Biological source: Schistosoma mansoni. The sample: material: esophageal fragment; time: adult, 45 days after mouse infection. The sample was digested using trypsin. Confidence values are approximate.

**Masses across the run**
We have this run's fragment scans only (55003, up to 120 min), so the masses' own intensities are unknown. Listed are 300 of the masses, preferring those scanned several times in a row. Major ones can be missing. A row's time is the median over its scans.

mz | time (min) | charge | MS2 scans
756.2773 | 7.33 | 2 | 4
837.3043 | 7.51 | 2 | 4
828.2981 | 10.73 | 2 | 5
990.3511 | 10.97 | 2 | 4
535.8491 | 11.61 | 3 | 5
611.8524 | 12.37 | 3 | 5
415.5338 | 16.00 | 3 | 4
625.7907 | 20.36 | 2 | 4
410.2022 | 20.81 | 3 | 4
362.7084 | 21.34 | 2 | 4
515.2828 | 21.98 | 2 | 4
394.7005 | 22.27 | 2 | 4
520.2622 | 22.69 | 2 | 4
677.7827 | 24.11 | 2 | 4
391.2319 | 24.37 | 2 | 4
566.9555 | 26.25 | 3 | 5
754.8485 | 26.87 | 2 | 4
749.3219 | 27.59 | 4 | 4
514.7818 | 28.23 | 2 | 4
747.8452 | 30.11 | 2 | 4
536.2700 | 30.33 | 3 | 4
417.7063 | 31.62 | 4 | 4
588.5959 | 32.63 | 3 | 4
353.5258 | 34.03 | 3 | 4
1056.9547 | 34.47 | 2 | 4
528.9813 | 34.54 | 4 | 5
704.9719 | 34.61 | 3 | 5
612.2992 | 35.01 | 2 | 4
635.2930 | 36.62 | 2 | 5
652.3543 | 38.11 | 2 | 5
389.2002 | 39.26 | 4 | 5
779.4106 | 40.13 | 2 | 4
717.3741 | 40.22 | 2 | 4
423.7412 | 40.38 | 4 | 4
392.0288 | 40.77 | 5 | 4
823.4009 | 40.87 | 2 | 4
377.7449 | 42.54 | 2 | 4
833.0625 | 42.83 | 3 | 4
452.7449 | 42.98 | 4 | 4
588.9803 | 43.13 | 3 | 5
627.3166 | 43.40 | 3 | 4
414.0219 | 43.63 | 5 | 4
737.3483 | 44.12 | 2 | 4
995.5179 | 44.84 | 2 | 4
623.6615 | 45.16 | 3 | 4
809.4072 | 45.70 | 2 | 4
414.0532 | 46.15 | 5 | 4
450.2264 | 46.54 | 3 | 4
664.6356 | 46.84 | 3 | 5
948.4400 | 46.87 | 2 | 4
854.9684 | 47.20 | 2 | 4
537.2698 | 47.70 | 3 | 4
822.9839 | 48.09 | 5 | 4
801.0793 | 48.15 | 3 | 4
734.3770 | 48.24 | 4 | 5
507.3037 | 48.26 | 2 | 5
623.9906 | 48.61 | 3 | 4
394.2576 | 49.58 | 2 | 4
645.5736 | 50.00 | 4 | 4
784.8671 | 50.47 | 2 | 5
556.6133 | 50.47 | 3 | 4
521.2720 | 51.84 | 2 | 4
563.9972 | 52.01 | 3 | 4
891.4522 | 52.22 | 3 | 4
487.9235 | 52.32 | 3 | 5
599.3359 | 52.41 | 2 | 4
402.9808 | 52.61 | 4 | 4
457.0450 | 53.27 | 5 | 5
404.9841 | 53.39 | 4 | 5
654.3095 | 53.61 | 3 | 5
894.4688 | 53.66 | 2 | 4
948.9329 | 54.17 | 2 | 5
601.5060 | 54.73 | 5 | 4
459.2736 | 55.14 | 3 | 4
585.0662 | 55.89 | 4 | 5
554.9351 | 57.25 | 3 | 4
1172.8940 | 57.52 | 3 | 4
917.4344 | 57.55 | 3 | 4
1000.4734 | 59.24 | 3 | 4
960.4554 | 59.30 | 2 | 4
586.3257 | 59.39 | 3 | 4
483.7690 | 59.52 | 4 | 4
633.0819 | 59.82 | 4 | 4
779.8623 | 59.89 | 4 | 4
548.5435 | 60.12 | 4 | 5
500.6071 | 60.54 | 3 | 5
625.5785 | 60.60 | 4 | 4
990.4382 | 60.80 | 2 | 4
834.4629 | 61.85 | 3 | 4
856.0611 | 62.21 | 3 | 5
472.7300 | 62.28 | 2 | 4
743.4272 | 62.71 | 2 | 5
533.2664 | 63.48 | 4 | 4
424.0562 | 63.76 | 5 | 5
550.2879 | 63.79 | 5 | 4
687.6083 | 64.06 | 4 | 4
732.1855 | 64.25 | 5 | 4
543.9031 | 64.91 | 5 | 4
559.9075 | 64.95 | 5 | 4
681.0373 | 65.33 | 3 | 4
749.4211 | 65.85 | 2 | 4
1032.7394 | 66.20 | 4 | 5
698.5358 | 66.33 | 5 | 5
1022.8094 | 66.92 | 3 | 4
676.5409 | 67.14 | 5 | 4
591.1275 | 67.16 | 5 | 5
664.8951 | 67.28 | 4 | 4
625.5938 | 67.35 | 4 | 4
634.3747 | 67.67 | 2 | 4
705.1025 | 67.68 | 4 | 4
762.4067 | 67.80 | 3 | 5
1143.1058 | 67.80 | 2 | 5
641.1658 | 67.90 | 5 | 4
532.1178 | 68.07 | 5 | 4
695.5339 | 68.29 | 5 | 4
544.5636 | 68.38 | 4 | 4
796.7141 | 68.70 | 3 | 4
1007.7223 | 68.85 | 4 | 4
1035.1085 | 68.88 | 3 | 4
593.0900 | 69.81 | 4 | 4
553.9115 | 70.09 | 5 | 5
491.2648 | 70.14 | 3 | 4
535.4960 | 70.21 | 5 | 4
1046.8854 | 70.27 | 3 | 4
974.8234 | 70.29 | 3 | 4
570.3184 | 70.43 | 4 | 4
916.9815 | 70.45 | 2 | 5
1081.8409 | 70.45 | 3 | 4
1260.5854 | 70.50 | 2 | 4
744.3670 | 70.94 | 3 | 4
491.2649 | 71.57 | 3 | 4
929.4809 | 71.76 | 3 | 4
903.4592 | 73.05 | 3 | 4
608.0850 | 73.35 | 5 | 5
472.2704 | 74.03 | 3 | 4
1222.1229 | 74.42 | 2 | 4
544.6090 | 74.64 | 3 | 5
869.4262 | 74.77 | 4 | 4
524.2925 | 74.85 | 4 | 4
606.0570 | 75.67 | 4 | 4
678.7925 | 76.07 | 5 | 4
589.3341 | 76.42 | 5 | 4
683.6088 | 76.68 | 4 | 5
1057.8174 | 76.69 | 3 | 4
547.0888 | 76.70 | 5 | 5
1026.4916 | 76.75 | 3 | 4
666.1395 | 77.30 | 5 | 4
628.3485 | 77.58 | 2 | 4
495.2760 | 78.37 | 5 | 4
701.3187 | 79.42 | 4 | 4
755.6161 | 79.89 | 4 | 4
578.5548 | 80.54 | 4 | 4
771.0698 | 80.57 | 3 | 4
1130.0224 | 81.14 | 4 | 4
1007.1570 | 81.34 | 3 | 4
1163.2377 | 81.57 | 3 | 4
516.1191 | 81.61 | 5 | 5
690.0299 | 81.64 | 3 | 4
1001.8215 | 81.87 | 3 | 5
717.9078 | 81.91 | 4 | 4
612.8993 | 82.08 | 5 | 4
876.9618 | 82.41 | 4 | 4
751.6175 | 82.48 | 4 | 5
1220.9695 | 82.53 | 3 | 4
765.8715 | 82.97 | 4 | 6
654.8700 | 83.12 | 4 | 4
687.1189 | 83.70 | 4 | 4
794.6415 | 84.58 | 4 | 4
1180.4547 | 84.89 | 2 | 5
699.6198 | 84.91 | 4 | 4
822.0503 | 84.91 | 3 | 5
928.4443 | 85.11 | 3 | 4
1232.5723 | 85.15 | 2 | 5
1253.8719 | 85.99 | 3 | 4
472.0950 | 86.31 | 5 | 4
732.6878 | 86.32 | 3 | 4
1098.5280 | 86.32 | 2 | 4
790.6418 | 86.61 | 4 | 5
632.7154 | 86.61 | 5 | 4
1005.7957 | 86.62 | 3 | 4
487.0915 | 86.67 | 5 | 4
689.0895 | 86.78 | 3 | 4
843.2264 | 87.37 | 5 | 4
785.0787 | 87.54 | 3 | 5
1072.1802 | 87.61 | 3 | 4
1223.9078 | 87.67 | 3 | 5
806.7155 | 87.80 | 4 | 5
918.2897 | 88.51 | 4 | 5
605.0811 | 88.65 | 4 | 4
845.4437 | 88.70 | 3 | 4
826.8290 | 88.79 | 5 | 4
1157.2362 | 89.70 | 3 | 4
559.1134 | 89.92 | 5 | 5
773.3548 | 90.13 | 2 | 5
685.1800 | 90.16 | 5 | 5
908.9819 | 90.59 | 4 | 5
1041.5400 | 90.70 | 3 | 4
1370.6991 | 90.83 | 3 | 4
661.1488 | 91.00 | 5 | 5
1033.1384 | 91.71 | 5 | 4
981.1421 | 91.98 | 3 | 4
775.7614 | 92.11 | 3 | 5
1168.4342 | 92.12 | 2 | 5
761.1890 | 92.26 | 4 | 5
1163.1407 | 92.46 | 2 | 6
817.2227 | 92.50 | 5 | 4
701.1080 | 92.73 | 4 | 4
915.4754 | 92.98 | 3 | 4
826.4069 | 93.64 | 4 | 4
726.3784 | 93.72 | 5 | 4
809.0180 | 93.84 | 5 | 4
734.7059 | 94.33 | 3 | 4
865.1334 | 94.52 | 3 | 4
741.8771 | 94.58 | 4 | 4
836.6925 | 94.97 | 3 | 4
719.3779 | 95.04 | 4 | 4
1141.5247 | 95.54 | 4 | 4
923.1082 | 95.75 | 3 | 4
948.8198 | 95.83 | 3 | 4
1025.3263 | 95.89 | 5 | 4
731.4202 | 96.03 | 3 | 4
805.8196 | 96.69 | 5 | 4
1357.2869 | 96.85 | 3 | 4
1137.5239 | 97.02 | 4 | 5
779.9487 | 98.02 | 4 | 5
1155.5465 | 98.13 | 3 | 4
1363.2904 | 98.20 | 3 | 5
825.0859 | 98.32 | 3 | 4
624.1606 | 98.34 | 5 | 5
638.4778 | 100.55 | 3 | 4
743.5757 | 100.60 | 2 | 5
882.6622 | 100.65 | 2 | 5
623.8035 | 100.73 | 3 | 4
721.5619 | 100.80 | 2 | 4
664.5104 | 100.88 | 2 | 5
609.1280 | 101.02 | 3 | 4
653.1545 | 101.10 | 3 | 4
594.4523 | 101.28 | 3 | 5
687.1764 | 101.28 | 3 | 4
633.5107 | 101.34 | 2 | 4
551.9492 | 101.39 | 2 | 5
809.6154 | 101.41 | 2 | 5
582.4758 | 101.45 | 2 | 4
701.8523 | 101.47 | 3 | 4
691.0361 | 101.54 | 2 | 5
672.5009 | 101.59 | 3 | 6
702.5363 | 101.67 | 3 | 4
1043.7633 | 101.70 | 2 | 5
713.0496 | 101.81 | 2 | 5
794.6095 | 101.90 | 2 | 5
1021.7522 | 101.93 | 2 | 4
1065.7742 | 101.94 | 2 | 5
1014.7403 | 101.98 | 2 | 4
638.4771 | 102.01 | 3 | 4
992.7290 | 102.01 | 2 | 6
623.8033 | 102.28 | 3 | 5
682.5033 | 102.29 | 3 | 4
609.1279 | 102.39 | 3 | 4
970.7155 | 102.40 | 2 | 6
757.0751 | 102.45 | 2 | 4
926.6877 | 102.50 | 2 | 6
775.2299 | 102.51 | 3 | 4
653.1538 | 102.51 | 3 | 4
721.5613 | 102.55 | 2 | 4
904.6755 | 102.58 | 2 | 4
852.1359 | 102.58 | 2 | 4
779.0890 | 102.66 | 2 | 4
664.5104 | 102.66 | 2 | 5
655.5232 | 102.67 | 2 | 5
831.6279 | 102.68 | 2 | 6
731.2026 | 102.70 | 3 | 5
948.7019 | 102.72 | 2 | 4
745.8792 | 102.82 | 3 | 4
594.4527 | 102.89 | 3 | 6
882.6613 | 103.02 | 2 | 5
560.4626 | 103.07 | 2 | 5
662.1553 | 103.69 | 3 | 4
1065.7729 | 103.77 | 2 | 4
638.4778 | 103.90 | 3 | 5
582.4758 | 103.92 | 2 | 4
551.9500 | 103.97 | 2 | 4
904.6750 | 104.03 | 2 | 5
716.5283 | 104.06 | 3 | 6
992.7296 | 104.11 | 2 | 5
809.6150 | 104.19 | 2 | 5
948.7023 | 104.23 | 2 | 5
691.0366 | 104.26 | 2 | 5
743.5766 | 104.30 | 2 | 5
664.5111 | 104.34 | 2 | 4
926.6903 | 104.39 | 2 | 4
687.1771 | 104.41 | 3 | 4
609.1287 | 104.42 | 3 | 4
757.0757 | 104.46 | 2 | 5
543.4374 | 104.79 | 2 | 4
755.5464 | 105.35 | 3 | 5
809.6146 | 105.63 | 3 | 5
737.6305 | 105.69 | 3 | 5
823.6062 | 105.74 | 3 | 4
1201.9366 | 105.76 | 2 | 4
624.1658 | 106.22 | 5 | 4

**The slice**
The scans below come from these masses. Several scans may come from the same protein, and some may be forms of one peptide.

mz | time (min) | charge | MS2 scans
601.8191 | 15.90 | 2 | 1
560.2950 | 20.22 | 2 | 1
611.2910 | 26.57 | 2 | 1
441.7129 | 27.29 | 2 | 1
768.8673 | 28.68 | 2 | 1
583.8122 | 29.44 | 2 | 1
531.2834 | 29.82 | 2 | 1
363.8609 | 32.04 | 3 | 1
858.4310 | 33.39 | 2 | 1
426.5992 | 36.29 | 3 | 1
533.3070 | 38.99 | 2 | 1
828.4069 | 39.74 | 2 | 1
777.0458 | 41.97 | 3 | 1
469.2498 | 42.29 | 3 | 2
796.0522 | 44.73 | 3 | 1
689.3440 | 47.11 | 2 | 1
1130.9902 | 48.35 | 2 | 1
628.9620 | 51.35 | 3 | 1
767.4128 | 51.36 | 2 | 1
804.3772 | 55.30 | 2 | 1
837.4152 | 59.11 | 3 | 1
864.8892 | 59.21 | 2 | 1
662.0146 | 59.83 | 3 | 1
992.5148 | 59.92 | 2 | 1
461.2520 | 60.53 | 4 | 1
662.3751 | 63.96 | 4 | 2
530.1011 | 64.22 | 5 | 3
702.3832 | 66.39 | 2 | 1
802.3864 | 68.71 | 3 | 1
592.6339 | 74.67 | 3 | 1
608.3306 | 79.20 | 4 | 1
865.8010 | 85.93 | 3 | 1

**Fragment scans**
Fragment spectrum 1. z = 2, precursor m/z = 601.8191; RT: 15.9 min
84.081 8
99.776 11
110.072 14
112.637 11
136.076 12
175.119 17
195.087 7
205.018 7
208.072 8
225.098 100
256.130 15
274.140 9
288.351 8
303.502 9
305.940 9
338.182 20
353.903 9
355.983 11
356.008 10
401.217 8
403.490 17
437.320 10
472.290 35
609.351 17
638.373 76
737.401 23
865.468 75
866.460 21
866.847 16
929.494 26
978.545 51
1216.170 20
Peptide matches:
1. SHIQQHPVTR, 0.90
From: Ubiquitin carboxyl-terminal hydrolase (A0A3Q0KLB4)
Assigned peaks: y1 +R at 175.119, y4 +PVT at 472.290, y5 +H at 609.351, y6 +Q at 737.401, y7 +Q at 865.468, y8 +I at 978.545, b2 +SH at 225.098, b3 +I at 338.182, imm H at 110.072

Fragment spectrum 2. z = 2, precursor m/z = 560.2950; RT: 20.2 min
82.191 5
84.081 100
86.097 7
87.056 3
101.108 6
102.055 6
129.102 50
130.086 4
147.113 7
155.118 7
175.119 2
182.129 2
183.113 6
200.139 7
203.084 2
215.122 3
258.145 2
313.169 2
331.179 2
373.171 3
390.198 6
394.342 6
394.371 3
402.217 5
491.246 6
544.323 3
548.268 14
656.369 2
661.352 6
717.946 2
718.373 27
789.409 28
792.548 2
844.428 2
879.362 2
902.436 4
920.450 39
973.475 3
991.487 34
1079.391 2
Peptide matches:
1. KAMAGLGTNEK, 0.99
From: Annexin (G4VI63)
Assigned peaks: y1 +K at 147.113, y3 +NE at 390.198, y4 +T at 491.246, y5 +G at 548.268, y6 +L at 661.352, y7 +G at 718.373, y8 +A at 789.409, y9 +M at 920.450, y10 +A at 991.487, b2 +KA at 200.139, b3 +M at 331.179, b4 +A at 402.217, b9 at 844.428, b10 +E at 973.475, y1-H2O at 129.102, y1-NH3 at 130.086, y2-H2O at 258.145, y3-NH3 at 373.171, y9-H2O at 902.436, b2-H2O at 182.129, b2-NH3 at 183.113, b3-H2O at 313.169, a1 at 101.108, internal AM at 203.084, imm K-NH3 at 84.081, imm L/I at 86.097, imm N at 87.056, imm E at 102.055

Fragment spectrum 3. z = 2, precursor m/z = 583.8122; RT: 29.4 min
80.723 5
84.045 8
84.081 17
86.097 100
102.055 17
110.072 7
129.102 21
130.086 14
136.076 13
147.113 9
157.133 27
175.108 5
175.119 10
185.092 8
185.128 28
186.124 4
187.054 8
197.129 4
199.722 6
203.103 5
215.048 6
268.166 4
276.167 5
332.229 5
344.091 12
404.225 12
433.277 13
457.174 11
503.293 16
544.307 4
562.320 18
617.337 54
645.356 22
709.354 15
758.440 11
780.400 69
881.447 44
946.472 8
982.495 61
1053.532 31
Peptide matches:
1. IATTYNVQTR, 0.99
From: Steroid dehydrogenase, putative (A0A3Q0KSS8)
Assigned peaks: y1 +R at 175.119, y2 +T at 276.167, y3 +Q at 404.225, y4 +V at 503.293, y5 +N at 617.337, y6 +Y at 780.400, y7 +T at 881.447, y8 +T at 982.495, y9 +A at 1053.532, b2 +IA at 185.128, b3-H2O at 268.166, a2 at 157.133, internal TT-CO at 175.108, internal TT-H2O at 185.092, internal TT at 203.103, imm Q-NH3 at 84.045, imm L/I at 86.097, imm Y at 136.076

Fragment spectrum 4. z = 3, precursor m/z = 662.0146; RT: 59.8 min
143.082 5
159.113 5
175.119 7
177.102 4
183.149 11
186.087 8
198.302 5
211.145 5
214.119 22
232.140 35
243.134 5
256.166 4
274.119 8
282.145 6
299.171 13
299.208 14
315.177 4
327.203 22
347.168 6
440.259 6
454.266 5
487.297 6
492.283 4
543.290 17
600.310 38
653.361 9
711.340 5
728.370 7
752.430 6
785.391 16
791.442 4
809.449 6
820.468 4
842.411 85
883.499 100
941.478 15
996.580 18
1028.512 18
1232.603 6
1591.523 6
Peptide matches:
1. QGLPISGVGFSVGGQGPVDGR, 0.99
From: Annexin (G4VI63)
Assigned peaks: y1 +R at 175.119, y2 +G at 232.140, y3 +D at 347.168, y5 +PV at 543.290, y6 +G at 600.310, y7 +Q at 728.370, y8 +G at 785.391, y9 +G at 842.411, y10 +V at 941.478, y11 +S at 1028.512, y13 +GF at 1232.603, b2 +QG at 186.087, b3 +L at 299.171, b7 at 653.361, b8 +V at 752.430, b9 +G at 809.449, y7-NH3 at 711.340, b3-NH3 at 282.145, b5-NH3 at 492.283, b9-H2O at 791.442, internal LP-CO at 183.149, internal LP at 211.145, internal GVG at 214.119, internal PISGV at 454.266

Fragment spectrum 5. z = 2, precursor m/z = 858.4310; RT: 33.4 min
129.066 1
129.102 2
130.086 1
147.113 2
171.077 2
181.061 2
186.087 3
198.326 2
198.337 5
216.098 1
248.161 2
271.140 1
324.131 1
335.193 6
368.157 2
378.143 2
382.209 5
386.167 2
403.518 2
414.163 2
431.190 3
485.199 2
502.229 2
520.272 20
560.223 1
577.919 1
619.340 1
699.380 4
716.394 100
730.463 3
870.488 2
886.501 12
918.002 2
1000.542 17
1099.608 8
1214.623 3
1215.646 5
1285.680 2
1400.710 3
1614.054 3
Peptide matches:
1. AGSTNADVNGIPVGQSTK, 0.99
From: WH2 domain-containing protein (A0A5K4EZQ8)
Assigned peaks: y1 +K at 147.113, y2 +T at 248.161, y3 +S at 335.193, y5 +GQ at 520.272, y6 +V at 619.340, y7 +P at 716.394, y9 +GI at 886.501, y10 +N at 1000.542, y11 +V at 1099.608, y13 +AD at 1285.680, b2 +AG at 129.066, b3 +S at 216.098, b5 +TN at 431.190, b6 +A at 502.229, y1-H2O at 129.102, y1-NH3 at 130.086, b5-NH3 at 414.163, b6-NH3 at 485.199, internal NA at 186.087, internal VNG at 271.140, internal NGIP at 382.209, internal DVNG at 386.167

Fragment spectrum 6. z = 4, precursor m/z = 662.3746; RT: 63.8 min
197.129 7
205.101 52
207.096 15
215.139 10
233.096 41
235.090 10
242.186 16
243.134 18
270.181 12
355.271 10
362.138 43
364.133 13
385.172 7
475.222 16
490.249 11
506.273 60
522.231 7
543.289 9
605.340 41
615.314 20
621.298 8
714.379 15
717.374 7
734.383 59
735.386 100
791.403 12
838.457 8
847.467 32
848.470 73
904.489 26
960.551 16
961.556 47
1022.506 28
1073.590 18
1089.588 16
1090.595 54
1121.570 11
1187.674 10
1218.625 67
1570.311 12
Peptide matches:
1. LKLGLPTADHVLGLPVGNHVYFSAK, 0.90
From: NADH-cytochrome b5 reductase (G4LXR9)
Assigned peaks: y5 at 615.314, y6 +V at 714.379, y9 +GNH at 1022.506, y10 +V at 1121.570, y11 +P at 1218.625, b2 +LK at 242.186, b3 +L at 355.271

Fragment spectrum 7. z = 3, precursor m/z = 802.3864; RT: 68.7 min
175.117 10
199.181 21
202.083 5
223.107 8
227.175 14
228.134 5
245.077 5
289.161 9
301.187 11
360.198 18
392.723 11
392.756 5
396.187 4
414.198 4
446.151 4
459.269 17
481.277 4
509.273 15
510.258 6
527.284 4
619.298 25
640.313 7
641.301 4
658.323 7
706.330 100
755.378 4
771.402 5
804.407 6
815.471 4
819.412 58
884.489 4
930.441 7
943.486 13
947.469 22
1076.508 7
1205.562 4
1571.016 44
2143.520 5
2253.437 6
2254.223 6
Peptide matches:
1. EGLNIMLISNDEEQLSC(cam)VANR, 0.99
From: Steroid dehydrogenase, putative (A0A3Q0KSS8)
Assigned peaks: y1 +R at 175.117, y2 +N at 289.161, y3 +A at 360.198, y4 +V at 459.269, y5 +C(cam) at 619.298, y6 +S at 706.330, y7 +L at 819.412, y8 +Q at 947.469, y9 +E at 1076.508, y10 +E at 1205.562, b4 at 414.198, b5 +I at 527.284, b6 +M at 658.323, b7 +L at 771.402, b8 +I at 884.489, y8-NH3 at 930.441, b4-H2O at 396.187, b5-H2O at 509.273, b5-NH3 at 510.258, b6-H2O at 640.313, b6-NH3 at 641.301, internal LI-CO at 199.181, internal SN at 202.083, internal LI at 227.175, internal LN at 228.134, internal DE at 245.077, internal SNDE at 446.151

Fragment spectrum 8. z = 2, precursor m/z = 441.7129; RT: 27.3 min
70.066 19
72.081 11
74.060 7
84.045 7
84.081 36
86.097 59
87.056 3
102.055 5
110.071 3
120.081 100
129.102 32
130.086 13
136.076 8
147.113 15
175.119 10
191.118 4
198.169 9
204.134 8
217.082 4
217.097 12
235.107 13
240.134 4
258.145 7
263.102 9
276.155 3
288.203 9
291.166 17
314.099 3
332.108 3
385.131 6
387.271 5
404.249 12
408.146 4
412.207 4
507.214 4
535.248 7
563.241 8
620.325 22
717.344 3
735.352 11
Peptide matches:
1. FDSELSGK, 0.99
From: Annexin (G4VI63)
Assigned peaks: y1 +K at 147.113, y2 +G at 204.134, y3 +S at 291.166, y4 +L at 404.249, y6 +SE at 620.325, y7 +D at 735.352, b2 +FD at 263.102, y1-H2O at 129.102, y1-NH3 at 130.086, y5-H2O^2+ at 258.145, y7-H2O at 717.344, a2 at 235.107, internal SE at 217.082, internal DSE-H2O at 314.099, internal DSE at 332.108, imm E-H2O at 84.045, imm K-NH3 at 84.081, imm L/I at 86.097, imm E at 102.055, imm F at 120.081

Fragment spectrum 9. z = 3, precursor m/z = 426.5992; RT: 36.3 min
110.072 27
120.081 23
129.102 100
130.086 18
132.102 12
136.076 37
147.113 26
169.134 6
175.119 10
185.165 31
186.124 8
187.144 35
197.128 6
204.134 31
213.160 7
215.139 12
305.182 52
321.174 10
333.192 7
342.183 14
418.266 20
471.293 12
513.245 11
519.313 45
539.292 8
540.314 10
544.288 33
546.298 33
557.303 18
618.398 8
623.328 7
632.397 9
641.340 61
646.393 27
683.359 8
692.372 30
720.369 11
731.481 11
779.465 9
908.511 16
Peptide matches:
1. IKKEFLTLTGK, 0.99
From: Annexin (G4VI63)
Assigned peaks: y1 +K at 147.113, y2 +G at 204.134, y3 +T at 305.182, y4 +L at 418.266, y5 +T at 519.313, y6 +L at 632.397, y7 +F at 779.465, y8 +E at 908.511, b5 at 646.393, y1-H2O at 129.102, y1-NH3 at 130.086, y2-H2O at 186.124, a5 at 618.398, imm F at 120.081

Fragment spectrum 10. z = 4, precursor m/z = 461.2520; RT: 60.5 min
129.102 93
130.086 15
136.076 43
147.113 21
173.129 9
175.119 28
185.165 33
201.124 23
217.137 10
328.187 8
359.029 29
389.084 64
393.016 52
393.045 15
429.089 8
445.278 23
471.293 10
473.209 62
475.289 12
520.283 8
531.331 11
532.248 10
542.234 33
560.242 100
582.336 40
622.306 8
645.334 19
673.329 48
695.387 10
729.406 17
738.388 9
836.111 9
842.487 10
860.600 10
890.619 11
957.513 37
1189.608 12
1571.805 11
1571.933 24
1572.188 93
Peptide matches:
1. SRNDSIIVDLFHGQLK, 0.99
From: Ubiquitin carboxyl-terminal hydrolase (A0A3Q0KLB4)
Assigned peaks: y1 +K at 147.113, y4 +GQL at 445.278, y5 +H at 582.336, y6 +F at 729.406, y7 +L at 842.487, y8 +D at 957.513, b4 at 473.209, b5 +S at 560.242, b6 +I at 673.329, y1-H2O at 129.102, y1-NH3 at 130.086, y9-NH3^2+ at 520.283, b5-H2O at 542.234, a5 at 532.248, a6 at 645.334, internal IVD at 328.187

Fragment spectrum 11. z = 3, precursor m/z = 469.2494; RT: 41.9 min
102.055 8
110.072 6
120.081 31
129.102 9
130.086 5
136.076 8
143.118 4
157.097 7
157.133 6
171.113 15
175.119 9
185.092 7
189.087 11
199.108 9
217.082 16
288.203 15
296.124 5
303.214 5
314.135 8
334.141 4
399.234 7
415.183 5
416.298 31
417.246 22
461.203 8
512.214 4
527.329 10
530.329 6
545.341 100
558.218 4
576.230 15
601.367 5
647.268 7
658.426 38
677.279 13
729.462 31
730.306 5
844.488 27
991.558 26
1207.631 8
Peptide matches:
1. TPSEFDAIELRK, 0.99
From: Annexin (G4VI63)
Assigned peaks: y2 +RK at 303.214, y3 +L at 416.298, y4 +E at 545.341, y5 +I at 658.426, y6 +A at 729.462, y7 +D at 844.488, y8 +F at 991.558, y10 +SE at 1207.631, b2 +TP at 199.108, b4 +SE at 415.183, b6 +FD at 677.279, y1-H2O at 129.102, y1-NH3 at 130.086, y4-H2O at 527.329, b7-H2O at 730.306, a2 at 171.113, internal PS-CO at 157.097, internal PS at 185.092, internal SE-CO at 189.087, internal SE at 217.082, internal PSE-H2O at 296.124, internal PSE at 314.135, internal FDA at 334.141, internal ELR at 399.234, internal PSEF at 461.203, internal PSEFD at 576.230, internal PSEFDA at 647.268, imm E at 102.055, imm F at 120.081

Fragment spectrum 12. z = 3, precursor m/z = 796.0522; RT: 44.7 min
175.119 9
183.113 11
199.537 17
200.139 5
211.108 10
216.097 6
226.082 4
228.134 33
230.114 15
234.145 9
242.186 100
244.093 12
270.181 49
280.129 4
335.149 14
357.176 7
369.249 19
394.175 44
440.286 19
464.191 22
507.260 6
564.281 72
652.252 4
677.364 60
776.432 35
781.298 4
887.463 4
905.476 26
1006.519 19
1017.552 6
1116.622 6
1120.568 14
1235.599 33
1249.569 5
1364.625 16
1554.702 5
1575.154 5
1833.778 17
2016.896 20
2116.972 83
Peptide matches:
1. (cam)-VLVALVQGDRDENQNVDEC(cam)R, 0.35
From: Annexin (G4VI63), if the peptide is right
Assigned peaks: y1 +R at 175.119, y2 +C(cam) at 335.149, y3 +E at 464.191, y15 at 1833.778, y18 +VAL at 2116.972, b2 +(cam)-VL at 270.181, b3 +V at 369.249, b4 +A at 440.286, a2 at 242.186

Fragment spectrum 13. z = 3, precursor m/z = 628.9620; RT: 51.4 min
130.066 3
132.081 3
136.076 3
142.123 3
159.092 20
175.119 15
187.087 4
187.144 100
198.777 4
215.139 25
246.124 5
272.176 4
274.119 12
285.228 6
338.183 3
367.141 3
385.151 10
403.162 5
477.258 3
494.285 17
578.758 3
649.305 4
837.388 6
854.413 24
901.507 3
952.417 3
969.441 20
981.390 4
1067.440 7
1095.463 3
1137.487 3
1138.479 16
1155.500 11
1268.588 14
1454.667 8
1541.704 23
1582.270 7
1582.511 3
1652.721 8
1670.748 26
Peptide matches:
1. TLESWIADDTSGDYRR, 0.99
From: Annexin (G4VI63)
Assigned peaks: y1 +R at 175.119, y3 +YR at 494.285, y7 at 854.413, y8 +D at 969.441, y10 +AD at 1155.500, y11 +I at 1268.588, y12 +W at 1454.667, y13 +S at 1541.704, y14 +E at 1670.748, b2 +TL at 215.139, y3-NH3 at 477.258, y5-NH3 at 649.305, y7-NH3 at 837.388, y8-NH3 at 952.417, y9-NH3 at 1067.440, y10-H2O at 1137.487, y10-NH3 at 1138.479, y14-H2O at 1652.721, a2 at 187.144, internal SW-CO at 246.124, internal SW at 274.119, internal ESW-H2O at 385.151, internal ESW at 403.162, imm Y at 136.076, imm W at 159.092

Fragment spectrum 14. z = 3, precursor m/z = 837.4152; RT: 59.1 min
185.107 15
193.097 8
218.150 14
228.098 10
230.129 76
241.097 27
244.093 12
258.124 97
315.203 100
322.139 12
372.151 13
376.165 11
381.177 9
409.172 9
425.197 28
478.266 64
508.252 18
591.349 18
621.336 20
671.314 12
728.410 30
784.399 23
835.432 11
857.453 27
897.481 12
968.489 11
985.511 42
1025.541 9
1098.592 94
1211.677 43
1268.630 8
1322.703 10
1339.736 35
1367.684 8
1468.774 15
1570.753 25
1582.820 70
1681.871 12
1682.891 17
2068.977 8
Peptide matches:
1. WAYSTGYVNEQILQEHIYPAK, 0.99
From: NADH-cytochrome b5 reductase (G4LXR9)
Assigned peaks: y2 +AK at 218.150, y3 +P at 315.203, y4 +Y at 478.266, y5 +I at 591.349, y6 +H at 728.410, y7 +E at 857.453, y8 +Q at 985.511, y9 +L at 1098.592, y10 +I at 1211.677, y11 +Q at 1339.736, y12 +E at 1468.774, y13 +N at 1582.820, b2 +WA at 258.124, y8-NH3 at 968.489, y11-NH3 at 1322.703, a2 at 230.129, internal NE at 244.093, internal AYS at 322.139, internal NEQ at 372.151, internal YSTG at 409.172, internal LQEH at 508.252

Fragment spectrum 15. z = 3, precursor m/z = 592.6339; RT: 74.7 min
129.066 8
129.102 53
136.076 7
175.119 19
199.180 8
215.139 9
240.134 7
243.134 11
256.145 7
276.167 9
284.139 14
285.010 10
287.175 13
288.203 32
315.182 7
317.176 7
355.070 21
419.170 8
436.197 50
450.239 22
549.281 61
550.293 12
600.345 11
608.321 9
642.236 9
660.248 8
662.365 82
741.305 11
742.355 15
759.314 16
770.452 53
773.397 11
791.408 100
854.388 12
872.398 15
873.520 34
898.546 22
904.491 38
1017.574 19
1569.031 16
Peptide matches:
1. GAGTDEEVLIEILC(cam)TR, 0.99
From: Annexin (G4VI63)
Assigned peaks: y1 +R at 175.119, y2 +T at 276.167, y3 +C(cam) at 436.197, y4 +L at 549.281, y5 +I at 662.365, y6 +E at 791.408, y7 +I at 904.491, y8 +L at 1017.574, b2 +GA at 129.066, b7 at 660.248, b8 +V at 759.314, b9 +L at 872.398, y3-NH3 at 419.170, y6-H2O at 773.397, b7-H2O at 642.236, b8-H2O at 741.305, b9-H2O at 854.388, internal IE-CO at 215.139, internal IE at 243.134

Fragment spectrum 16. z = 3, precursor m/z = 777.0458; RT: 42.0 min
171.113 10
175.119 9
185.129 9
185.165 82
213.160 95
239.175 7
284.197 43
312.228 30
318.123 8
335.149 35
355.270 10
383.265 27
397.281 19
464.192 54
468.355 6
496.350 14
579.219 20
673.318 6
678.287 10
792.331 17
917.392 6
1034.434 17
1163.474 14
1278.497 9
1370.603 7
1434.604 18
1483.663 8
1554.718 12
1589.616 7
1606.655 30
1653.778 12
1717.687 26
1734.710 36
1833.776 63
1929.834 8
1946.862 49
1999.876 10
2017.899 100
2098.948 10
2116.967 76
Peptide matches:
1. VLVALVQGDRDENQNVDEC(cam)R, 0.99
From: Annexin (G4VI63)
Assigned peaks: y1 +R at 175.119, y2 +C(cam) at 335.149, y3 +E at 464.192, y4 +D at 579.219, y5 +V at 678.287, y6 +N at 792.331, y8 +NQ at 1034.434, y9 +E at 1163.474, y10 +D at 1278.497, y11 +R at 1434.604, y13 +GD at 1606.655, y14 +Q at 1734.710, y15 +V at 1833.776, y15^2+ at 917.392, y16 +L at 1946.862, y17 +A at 2017.899, y18 +V at 2116.967, b2 +VL at 213.160, b3 +V at 312.228, b4 +A at 383.265, b5 +L at 496.350, y2-NH3 at 318.123, y13-NH3 at 1589.616, y14-NH3 at 1717.687, y16-NH3 at 1929.834, y17-H2O at 1999.876, y18-H2O at 2098.948, a2 at 185.165, a4 at 355.270, a5 at 468.355, internal VA at 171.113, internal AL at 185.129, internal LVA at 284.197, internal LVAL at 397.281

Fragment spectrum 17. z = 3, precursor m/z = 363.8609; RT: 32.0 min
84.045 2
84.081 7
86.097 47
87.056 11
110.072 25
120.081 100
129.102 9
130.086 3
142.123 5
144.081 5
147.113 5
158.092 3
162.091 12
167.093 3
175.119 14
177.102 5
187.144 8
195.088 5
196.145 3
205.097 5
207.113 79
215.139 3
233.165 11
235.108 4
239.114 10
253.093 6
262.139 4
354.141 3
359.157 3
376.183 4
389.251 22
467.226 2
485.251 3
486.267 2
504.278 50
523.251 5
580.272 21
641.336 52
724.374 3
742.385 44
Peptide matches:
1. SFITHDTIR, 0.99
From: NADH-cytochrome b5 reductase (G4LXR9)
Assigned peaks: y1 +R at 175.119, y3 +TI at 389.251, y4 +D at 504.278, y5 +H at 641.336, y6 +T at 742.385, b2 +SF at 235.108, y1-NH3 at 158.092, y4-H2O at 486.267, y6-H2O at 724.374, a2 at 207.113, internal IT-CO at 187.144, internal IT at 215.139, internal TH at 239.114, internal HD at 253.093, internal THD at 354.141, internal ITHD at 467.226, imm L/I at 86.097, imm H at 110.072, imm F at 120.081

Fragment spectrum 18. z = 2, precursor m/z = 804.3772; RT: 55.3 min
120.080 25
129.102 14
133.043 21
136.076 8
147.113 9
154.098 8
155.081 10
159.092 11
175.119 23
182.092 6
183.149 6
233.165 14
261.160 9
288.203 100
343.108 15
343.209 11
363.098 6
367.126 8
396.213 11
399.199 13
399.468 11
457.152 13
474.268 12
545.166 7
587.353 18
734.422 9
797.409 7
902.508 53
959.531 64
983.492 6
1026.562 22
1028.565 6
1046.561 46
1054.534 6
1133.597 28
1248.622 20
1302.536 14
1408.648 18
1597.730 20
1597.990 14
Peptide matches:
1. QAC(cam)DSSGPAFLADIR, 0.99
From: WH2 domain-containing protein (A0A5K4EZQ8)
Assigned peaks: y1 +R at 175.119, y2 +I at 288.203, y4 +AD at 474.268, y5 +L at 587.353, y6 +F at 734.422, y8 +PA at 902.508, y9 +G at 959.531, y10 +S at 1046.561, y11 +S at 1133.597, y12 +D at 1248.622, y13 +C(cam) at 1408.648, b2-H2O at 182.092, b3-NH3 at 343.108, b4-H2O at 457.152, b5-NH3 at 545.166, b13-H2O at 1302.536, internal GP at 155.081, internal FL-CO at 233.165, internal FL at 261.160, internal C(cam)DS at 363.098, imm F at 120.080, imm C(cam) at 133.043

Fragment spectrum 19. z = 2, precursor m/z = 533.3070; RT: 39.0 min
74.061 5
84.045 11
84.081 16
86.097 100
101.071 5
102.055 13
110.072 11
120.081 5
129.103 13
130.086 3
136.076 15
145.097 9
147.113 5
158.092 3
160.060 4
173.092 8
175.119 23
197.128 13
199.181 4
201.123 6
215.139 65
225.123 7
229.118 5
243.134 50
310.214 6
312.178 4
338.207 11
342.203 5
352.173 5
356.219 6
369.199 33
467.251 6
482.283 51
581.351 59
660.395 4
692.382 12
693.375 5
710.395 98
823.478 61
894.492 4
Peptide matches:
1. ELIEVIGHR, 0.99
From: Annexin (G4VI63)
Assigned peaks: y1 +R at 175.119, y2 +H at 312.178, y3 +G at 369.199, y4 +I at 482.283, y5 +V at 581.351, y6 +E at 710.395, y7 +I at 823.478, b2 +EL at 243.134, b3 +I at 356.219, y1-NH3 at 158.092, y3-NH3 at 352.173, y6-H2O at 692.382, y6-NH3 at 693.375, b2-H2O at 225.123, b3-H2O at 338.207, b4-H2O at 467.251, a1 at 102.055, a2 at 215.139, internal EV-CO at 201.123, internal EV at 229.118, internal IEV at 342.203, imm E-H2O at 84.045, imm L/I at 86.097, imm H at 110.072

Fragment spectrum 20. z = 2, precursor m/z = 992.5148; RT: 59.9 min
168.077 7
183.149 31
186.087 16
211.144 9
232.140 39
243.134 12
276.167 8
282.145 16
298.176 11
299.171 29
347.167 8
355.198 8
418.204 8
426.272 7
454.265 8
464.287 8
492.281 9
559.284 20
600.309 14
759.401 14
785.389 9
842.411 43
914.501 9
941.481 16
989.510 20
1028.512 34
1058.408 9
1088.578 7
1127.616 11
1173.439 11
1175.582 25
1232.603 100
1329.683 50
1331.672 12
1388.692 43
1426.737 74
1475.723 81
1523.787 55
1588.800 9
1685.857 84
The same neutral mass as scan 4, at another charge and at about the same time. Recurring here: scan 4's y2, y3, y6, y8, y9, y10, y11 and y13.
Peptide matches:
1. QGLPISGVGFSVGGQGPVDGR, 0.99
From: Annexin (G4VI63)
Assigned peaks: y2 +GR at 232.140, y3 +D at 347.167, y6 +GPV at 600.309, y8 +GQ at 785.389, y9 +G at 842.411, y10 +V at 941.481, y11 +S at 1028.512, y12 +F at 1175.582, y13 +G at 1232.603, y14 +V at 1331.672, y15 +G at 1388.692, y16 +S at 1475.723, y17 +I at 1588.800, y18 +P at 1685.857, b2 +QG at 186.087, b3 +L at 299.171, b2-H2O at 168.077, b3-NH3 at 282.145, b5-NH3 at 492.281, internal LP-CO at 183.149, internal LP at 211.144, internal PIS at 298.176, internal PISG at 355.198, internal PISGV at 454.265

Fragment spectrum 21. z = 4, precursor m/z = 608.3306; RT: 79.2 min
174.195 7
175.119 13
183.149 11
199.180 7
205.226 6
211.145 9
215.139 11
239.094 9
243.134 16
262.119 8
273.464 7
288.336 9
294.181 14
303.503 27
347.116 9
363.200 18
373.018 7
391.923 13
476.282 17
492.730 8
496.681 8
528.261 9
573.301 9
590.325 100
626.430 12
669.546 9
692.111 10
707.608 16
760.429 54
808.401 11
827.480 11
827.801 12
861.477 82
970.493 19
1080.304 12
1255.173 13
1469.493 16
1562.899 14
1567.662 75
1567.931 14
Peptide matches:
1. FHDKIDTLLEFPLTGLNLTSR, 0.90
From: Ubiquitin carboxyl-terminal hydrolase (A0A3Q0KLB4)
Assigned peaks: y1 +R at 175.119, y3 +TS at 363.200, y4 +L at 476.282, y5 +N at 590.325, y7 +GL at 760.429, y8 +T at 861.477, b8 at 970.493, y5-NH3 at 573.301, internal PL-CO at 183.149, internal PL at 211.145, internal TL at 215.139, internal LE at 243.134

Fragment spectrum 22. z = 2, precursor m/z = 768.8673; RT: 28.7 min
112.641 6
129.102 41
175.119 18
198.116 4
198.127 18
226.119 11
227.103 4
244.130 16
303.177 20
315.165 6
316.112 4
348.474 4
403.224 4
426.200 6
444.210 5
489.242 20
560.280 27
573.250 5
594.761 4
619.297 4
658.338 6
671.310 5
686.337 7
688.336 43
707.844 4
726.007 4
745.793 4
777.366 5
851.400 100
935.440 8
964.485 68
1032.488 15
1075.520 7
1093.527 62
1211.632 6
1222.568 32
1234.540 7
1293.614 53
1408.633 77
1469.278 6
Peptide matches:
1. KDAEELYQAGEQR, 0.99
From: Annexin (G4VI63)
Assigned peaks: y1 +R at 175.119, y2 +Q at 303.177, y4 +GE at 489.242, y5 +A at 560.280, y6 +Q at 688.336, y7 +Y at 851.400, y7^2+ at 426.200, y8 +L at 964.485, y9 +E at 1093.527, y10 +E at 1222.568, y11 +A at 1293.614, y12 +D at 1408.633, b2 +KD at 244.130, b3 +A at 315.165, b4 +E at 444.210, b5 +E at 573.250, b6 +L at 686.337, y6-NH3 at 671.310, y9-H2O at 1075.520, b2-H2O at 226.119, b2-NH3 at 227.103, a6 at 658.338, internal DAE at 316.112
Further peaks fit a co-eluting peptide: DGSDEPGTSAC(cam)LNGR, charge 2, m/z 768.32; its peaks: y5 at 619.297, y7 at 777.366, y9 at 935.440, y10 at 1032.488

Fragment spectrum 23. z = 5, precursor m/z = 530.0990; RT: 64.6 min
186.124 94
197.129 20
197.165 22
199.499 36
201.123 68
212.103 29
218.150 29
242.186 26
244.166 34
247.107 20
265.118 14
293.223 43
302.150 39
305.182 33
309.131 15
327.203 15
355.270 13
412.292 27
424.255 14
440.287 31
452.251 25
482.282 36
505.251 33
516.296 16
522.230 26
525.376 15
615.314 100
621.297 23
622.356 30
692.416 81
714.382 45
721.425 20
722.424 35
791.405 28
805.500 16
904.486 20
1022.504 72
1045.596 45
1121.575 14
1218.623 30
The same neutral mass as scan 6, at another charge. Shared peaks include scan 6's b2, b3, y5, y6, y9, y10 and y11.
Peptide matches:
1. LKLGLPTADHVLGLPVGNHVYFSAK, 0.99
From: NADH-cytochrome b5 reductase (G4LXR9)
Assigned peaks: y2 +AK at 218.150, y3 +S at 305.182, y4 +F at 452.251, y5 +Y at 615.314, y6 +V at 714.382, y9 +GNH at 1022.504, y10 +V at 1121.575, y11 +P at 1218.623, b2 +LK at 242.186, b3 +L at 355.270, b4 +G at 412.292, b5 +L at 525.376, y2-NH3 at 201.123, internal GNH at 309.131, internal PVGNH at 505.251, internal PTADH at 522.230, internal PTADHV at 621.297

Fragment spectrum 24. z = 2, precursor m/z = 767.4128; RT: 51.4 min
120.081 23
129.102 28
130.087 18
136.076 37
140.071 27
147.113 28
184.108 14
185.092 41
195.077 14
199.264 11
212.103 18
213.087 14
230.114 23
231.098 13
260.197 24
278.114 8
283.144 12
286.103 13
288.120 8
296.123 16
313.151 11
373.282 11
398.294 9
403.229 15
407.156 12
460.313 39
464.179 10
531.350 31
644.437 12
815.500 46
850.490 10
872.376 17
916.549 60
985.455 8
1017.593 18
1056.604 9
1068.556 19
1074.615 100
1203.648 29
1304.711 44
Peptide matches:
1. QTTEGTTGNLASLLK, 0.99
From: Ubiquitin carboxyl-terminal hydrolase (A0A3Q0KLB4)
Assigned peaks: y1 +K at 147.113, y2 +L at 260.197, y3 +L at 373.282, y4 +S at 460.313, y5 +A at 531.350, y6 +L at 644.437, y8 +GN at 815.500, y9 +T at 916.549, y10 +T at 1017.593, y11 +G at 1074.615, y12 +E at 1203.648, y13 +T at 1304.711, b2 +QT at 230.114, y1-H2O at 129.102, y1-NH3 at 130.087, y11-H2O at 1056.604, b2-H2O at 212.103, b2-NH3 at 213.087, b3-H2O at 313.151, b9-H2O at 872.376, b10-H2O at 985.455, internal TE at 231.098, internal TEG at 288.120

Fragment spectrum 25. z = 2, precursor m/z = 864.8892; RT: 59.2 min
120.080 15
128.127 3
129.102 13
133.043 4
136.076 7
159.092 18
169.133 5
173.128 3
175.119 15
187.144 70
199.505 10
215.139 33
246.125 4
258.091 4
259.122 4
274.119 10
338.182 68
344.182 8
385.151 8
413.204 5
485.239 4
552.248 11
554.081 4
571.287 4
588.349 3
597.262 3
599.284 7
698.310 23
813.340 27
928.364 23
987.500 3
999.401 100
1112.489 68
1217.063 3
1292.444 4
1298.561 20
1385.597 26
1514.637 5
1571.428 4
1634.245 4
Relative to scan 13, the neutral mass is about 156.10 Da lighter. The peaks in common include scan 13's b2 and y1. Moved by the same mass: scan 13's y3 to 338.182 (y2 here), y7 to 698.310 (y6 here), y8 to 813.340 (y7 here), y10 to 999.401 (y9 here), y11 to 1112.489 (y10 here).
Peptide matches:
1. TLESWIADDTSGDYR, 0.99
From: Annexin (G4VI63)
Assigned peaks: y1 +R at 175.119, y2 +Y at 338.182, y5 +SGD at 597.262, y6 +T at 698.310, y7 +D at 813.340, y8 +D at 928.364, y9 +A at 999.401, y10 +I at 1112.489, y11 +W at 1298.561, y12 +S at 1385.597, y13 +E at 1514.637, b2 +TL at 215.139, b3 +E at 344.182, b4-H2O at 413.204, b5-H2O at 599.284, a2 at 187.144, internal SW-CO at 246.125, internal SW at 274.119, imm Y at 136.076, imm W at 159.092

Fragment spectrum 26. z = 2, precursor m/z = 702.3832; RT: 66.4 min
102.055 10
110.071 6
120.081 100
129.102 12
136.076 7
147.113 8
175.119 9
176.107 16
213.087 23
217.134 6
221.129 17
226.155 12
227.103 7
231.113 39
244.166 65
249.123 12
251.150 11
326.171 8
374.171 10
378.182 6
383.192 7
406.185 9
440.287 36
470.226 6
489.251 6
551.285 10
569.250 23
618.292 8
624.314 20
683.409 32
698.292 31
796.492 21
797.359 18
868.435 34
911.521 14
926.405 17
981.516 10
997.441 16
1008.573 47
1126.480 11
Peptide matches:
1. FTFPDIGSVPVPK, 0.99
From: WH2 domain-containing protein (A0A5K4EZQ8)
Assigned peaks: y1 +K at 147.113, y2 +P at 244.166, y4 +PV at 440.287, y7 +GSV at 683.409, y8 +I at 796.492, y9 +D at 911.521, y10 +P at 1008.573, b2 +FT at 249.123, y1-H2O at 129.102, y2-H2O at 226.155, b2-H2O at 231.113, b3-H2O at 378.182, a2 at 221.129, internal PD at 213.087, internal PDI at 326.171, internal PDIG at 383.192, internal PDIGS at 470.226, imm F at 120.081
Further peaks fit a co-eluting peptide: LHPEFPFIEAEVEYAC(cam)R, charge 3, m/z 703.00; its peaks: y1 at 175.119, b2 at 251.150, y3 at 406.185, y4 at 569.250, b5 at 624.314, y5 at 698.292, y6 at 797.359, b7 at 868.435, y7 at 926.405, b8 at 981.516, y8 at 997.441, y9 at 1126.480

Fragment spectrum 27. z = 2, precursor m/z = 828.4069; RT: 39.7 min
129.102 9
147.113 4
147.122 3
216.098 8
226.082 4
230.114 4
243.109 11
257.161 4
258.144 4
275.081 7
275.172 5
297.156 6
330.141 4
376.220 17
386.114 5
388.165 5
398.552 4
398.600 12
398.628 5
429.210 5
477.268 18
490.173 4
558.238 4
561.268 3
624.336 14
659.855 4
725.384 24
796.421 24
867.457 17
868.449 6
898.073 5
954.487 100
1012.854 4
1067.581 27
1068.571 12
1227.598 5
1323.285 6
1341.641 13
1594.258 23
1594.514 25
Peptide matches:
1. VSQNC(cam)ISAATFTTQK, 0.99
From: Ubiquitin carboxyl-terminal hydrolase (A0A3Q0KLB4)
Assigned peaks: y1 +K at 147.113, y2 +Q at 275.172, y3 +T at 376.220, y4 +T at 477.268, y5 +F at 624.336, y6 +T at 725.384, y7 +A at 796.421, y8 +A at 867.457, y9 +S at 954.487, y10 +I at 1067.581, y11 +C(cam) at 1227.598, y12 +N at 1341.641, b4 at 429.210, y1-H2O at 129.102, y2-H2O at 257.161, y2-NH3 at 258.144, b3-H2O at 297.156, internal SQ at 216.098, internal TQ at 230.114, internal QN at 243.109, internal NC(cam) at 275.081, internal SQN at 330.141, internal NC(cam)I at 388.165, internal SQNC(cam) at 490.173

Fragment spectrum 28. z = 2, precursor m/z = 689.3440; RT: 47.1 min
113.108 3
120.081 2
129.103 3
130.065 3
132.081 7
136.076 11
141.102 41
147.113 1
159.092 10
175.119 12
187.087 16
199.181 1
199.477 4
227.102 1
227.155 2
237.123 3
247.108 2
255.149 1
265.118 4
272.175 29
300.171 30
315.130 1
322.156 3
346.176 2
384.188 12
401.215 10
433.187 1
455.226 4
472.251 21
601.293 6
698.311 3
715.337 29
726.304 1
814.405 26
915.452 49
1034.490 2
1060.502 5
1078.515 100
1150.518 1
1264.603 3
Peptide matches:
1. LWYTVNEAPER, 0.99
From: NADH-cytochrome b5 reductase (G4LXR9)
Assigned peaks: y1 +R at 175.119, y3 +PE at 401.215, y4 +A at 472.251, y5 +E at 601.293, y6 +N at 715.337, y7 +V at 814.405, y8 +T at 915.452, y9 +Y at 1078.515, y10 +W at 1264.603, b2 +LW at 300.171, y3-NH3 at 384.188, y4-NH3 at 455.226, y6-NH3 at 698.311, y9-H2O at 1060.502, a2 at 272.175, internal PE at 227.102, internal YT-CO at 237.123, internal YT-H2O at 247.108, internal YT at 265.118, internal NEA at 315.130, imm Y at 136.076, imm W at 159.092

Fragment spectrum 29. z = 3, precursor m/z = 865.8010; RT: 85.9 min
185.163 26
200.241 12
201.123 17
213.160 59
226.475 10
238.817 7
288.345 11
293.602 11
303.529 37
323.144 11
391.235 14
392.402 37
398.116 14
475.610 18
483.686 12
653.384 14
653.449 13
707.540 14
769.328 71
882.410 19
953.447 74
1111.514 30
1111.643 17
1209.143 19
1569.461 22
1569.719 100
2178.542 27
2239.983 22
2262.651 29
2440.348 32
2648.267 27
Peptide matches:
1. LVLSPPPVPLSLEAASAAIYEAAC(cam)R, 0.60
From: Putative nuclear lim interactor-interacting factor (Nli-interacting factor) (Nli-if) (A0A3Q0KQF6), if the peptide is right
Assigned peaks: y6 at 769.328, y7 +I at 882.410, y8 +A at 953.447, y10 +SA at 1111.514, b2 +LV at 213.160, a2 at 185.163, internal PPPV at 391.235

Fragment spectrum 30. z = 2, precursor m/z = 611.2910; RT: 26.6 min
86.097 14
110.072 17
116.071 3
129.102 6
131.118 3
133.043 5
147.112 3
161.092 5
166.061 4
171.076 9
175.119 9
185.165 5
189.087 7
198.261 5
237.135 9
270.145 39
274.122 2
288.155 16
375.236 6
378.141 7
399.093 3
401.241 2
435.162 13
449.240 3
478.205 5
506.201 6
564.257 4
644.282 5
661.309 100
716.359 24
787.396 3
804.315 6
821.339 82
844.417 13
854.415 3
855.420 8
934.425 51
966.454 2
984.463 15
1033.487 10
Peptide matches:
1. STVIC(cam)PTC(cam)QR, 0.99
From: Ubiquitin carboxyl-terminal hydrolase (A0A3Q0KLB4)
Assigned peaks: y1 +R at 175.119, y4 +TC(cam)Q at 564.257, y5 +P at 661.309, y6 +C(cam) at 821.339, y7 +I at 934.425, y8 +V at 1033.487, b2 +ST at 189.087, b3 +V at 288.155, b4 +I at 401.241, y5-NH3 at 644.282, y6-NH3 at 804.315, b2-H2O at 171.076, b3-H2O at 270.145, a2 at 161.092, internal IC(cam) at 274.122, imm L/I at 86.097, imm C(cam) at 133.043

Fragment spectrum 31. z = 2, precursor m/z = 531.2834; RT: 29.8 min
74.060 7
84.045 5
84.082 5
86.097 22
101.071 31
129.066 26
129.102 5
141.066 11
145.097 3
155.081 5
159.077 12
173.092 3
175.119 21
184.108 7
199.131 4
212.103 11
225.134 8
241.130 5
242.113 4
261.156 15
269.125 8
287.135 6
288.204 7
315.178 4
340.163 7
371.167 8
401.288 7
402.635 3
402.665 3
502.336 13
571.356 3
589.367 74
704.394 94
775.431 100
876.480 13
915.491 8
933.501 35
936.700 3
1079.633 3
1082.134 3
Peptide matches:
1. GAGTADSTLIR, 0.99
From: Annexin (G4VI63)
Assigned peaks: y1 +R at 175.119, y2 +I at 288.204, y3 +L at 401.288, y4 +T at 502.336, y5 +S at 589.367, y6 +D at 704.394, y7 +A at 775.431, y8 +T at 876.480, y9 +G at 933.501, b2 +GA at 129.066, b4 +GT at 287.135, y5-H2O at 571.356, y9-H2O at 915.491, b4-H2O at 269.125, b5-H2O at 340.163, a2 at 101.071, internal GT-H2O at 141.066, internal TA-CO at 145.097, internal TA-H2O at 155.081, internal GT at 159.077, internal TA at 173.092, imm T at 74.060, imm L/I at 86.097

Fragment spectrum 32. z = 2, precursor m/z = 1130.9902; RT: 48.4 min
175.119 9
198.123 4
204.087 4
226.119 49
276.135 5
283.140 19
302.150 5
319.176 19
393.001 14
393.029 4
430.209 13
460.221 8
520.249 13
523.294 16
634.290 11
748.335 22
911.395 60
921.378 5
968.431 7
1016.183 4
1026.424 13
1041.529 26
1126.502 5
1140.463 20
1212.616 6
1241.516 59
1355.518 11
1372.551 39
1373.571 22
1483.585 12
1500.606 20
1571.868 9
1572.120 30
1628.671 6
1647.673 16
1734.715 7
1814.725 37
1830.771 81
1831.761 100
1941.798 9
Peptide matches:
1. FGPQPSFQMTNDYNNGSNSR, 0.99
From: Annexin (G4VI63)
Assigned peaks: y1 +R at 175.119, y5 at 520.249, y6 +N at 634.290, y7 +N at 748.335, y8 +Y at 911.395, y9 +D at 1026.424, y10 +N at 1140.463, y11 +T at 1241.516, y12 +M at 1372.551, y13 +Q at 1500.606, y14 +F at 1647.673, y15 +S at 1734.715, y16 +P at 1831.761, b3 +FGP at 302.150, b4 +Q at 430.209, y12-NH3 at 1355.518, y13-NH3 at 1483.585, y16-NH3 at 1814.725, y17-H2O at 1941.798, internal PQ-CO at 198.123, internal PQ at 226.119, internal FQ at 276.135, internal GPQ at 283.140, internal QPSF at 460.221

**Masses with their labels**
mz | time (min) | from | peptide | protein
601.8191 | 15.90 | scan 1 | SHIQQHPVTR | Ubiquitin carboxyl-terminal hydrolase (A0A3Q0KLB4)
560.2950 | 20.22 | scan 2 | KAMAGLGTNEK | Annexin (G4VI63)
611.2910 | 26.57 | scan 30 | STVIC(cam)PTC(cam)QR | Ubiquitin carboxyl-terminal hydrolase (A0A3Q0KLB4)
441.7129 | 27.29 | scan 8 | FDSELSGK | Annexin (G4VI63)
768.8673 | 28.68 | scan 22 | KDAEELYQAGEQR | Annexin (G4VI63)
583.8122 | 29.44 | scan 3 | IATTYNVQTR | Steroid dehydrogenase, putative (A0A3Q0KSS8)
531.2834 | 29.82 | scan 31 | GAGTADSTLIR | Annexin (G4VI63)
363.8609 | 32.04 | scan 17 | SFITHDTIR | NADH-cytochrome b5 reductase (G4LXR9)
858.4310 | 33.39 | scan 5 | AGSTNADVNGIPVGQSTK | WH2 domain-containing protein (A0A5K4EZQ8)
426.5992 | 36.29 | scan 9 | IKKEFLTLTGK | Annexin (G4VI63)
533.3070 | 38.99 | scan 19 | ELIEVIGHR | Annexin (G4VI63)
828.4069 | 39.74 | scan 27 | VSQNC(cam)ISAATFTTQK | Ubiquitin carboxyl-terminal hydrolase (A0A3Q0KLB4)
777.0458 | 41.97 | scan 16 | VLVALVQGDRDENQNVDEC(cam)R | Annexin (G4VI63)
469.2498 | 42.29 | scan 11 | TPSEFDAIELRK | Annexin (G4VI63)
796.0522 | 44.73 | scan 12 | (cam)-VLVALVQGDRDENQNVDEC(cam)R (only a guess) | Annexin (G4VI63), if the peptide is right
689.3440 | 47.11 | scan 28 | LWYTVNEAPER | NADH-cytochrome b5 reductase (G4LXR9)
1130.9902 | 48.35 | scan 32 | FGPQPSFQMTNDYNNGSNSR | Annexin (G4VI63)
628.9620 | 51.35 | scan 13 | TLESWIADDTSGDYRR | Annexin (G4VI63)
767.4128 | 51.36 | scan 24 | QTTEGTTGNLASLLK | Ubiquitin carboxyl-terminal hydrolase (A0A3Q0KLB4)
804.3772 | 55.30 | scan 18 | QAC(cam)DSSGPAFLADIR | WH2 domain-containing protein (A0A5K4EZQ8)
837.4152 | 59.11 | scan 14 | WAYSTGYVNEQILQEHIYPAK | NADH-cytochrome b5 reductase (G4LXR9)
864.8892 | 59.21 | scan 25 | TLESWIADDTSGDYR | Annexin (G4VI63)
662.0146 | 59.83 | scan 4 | QGLPISGVGFSVGGQGPVDGR | Annexin (G4VI63)
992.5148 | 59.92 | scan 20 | QGLPISGVGFSVGGQGPVDGR | Annexin (G4VI63)
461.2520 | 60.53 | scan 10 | SRNDSIIVDLFHGQLK | Ubiquitin carboxyl-terminal hydrolase (A0A3Q0KLB4)
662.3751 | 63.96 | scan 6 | LKLGLPTADHVLGLPVGNHVYFSAK | NADH-cytochrome b5 reductase (G4LXR9)
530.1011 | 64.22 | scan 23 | LKLGLPTADHVLGLPVGNHVYFSAK | NADH-cytochrome b5 reductase (G4LXR9)
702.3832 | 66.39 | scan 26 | FTFPDIGSVPVPK | WH2 domain-containing protein (A0A5K4EZQ8)
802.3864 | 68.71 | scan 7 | EGLNIMLISNDEEQLSC(cam)VANR | Steroid dehydrogenase, putative (A0A3Q0KSS8)
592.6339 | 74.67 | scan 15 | GAGTDEEVLIEILC(cam)TR | Annexin (G4VI63)
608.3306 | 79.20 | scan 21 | FHDKIDTLLEFPLTGLNLTSR | Ubiquitin carboxyl-terminal hydrolase (A0A3Q0KLB4)
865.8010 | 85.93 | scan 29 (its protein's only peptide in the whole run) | LVLSPPPVPLSLEAASAAIYEAAC(cam)R (uncertain) | Putative nuclear lim interactor-interacting factor (Nli-interacting factor) (Nli-if) (A0A3Q0KQF6), if the peptide is right (rests on one peptide)

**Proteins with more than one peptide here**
- Scans 1, 10, 21, 24, 27 and 30: 6 peptides of Ubiquitin carboxyl-terminal hydrolase (A0A3Q0KLB4). These scans cover residues 2-16, 399-424, 625-639, 689-698 and 761-781 of its 918 residues.
- Scans 2, 4, 8, 9, 11, 13, 15, 16, 19, 20, 22, 25, 31 and 32: 13 peptides of Annexin (G4VI63). These scans cover residues 53-73, 139-158, 194-213, 237-244, 255-266, 270-285, 321-340, 343-355, 430-440 and 453-479 of its 487 residues. Scan 12 may belong here too.
- Scans 3 and 7: 2 peptides of Steroid dehydrogenase, putative (A0A3Q0KSS8). These scans cover residues 96-126 of its 332 residues.
- Scans 5, 18 and 26: 3 peptides of WH2 domain-containing protein (A0A5K4EZQ8). These scans cover residues 21-35, 313-330 and 416-428 of its 471 residues.
- Scans 6, 14, 17, 23 and 28: 4 peptides of NADH-cytochrome b5 reductase (G4LXR9). These scans cover residues 54-87 and 238-269 of its 304 residues.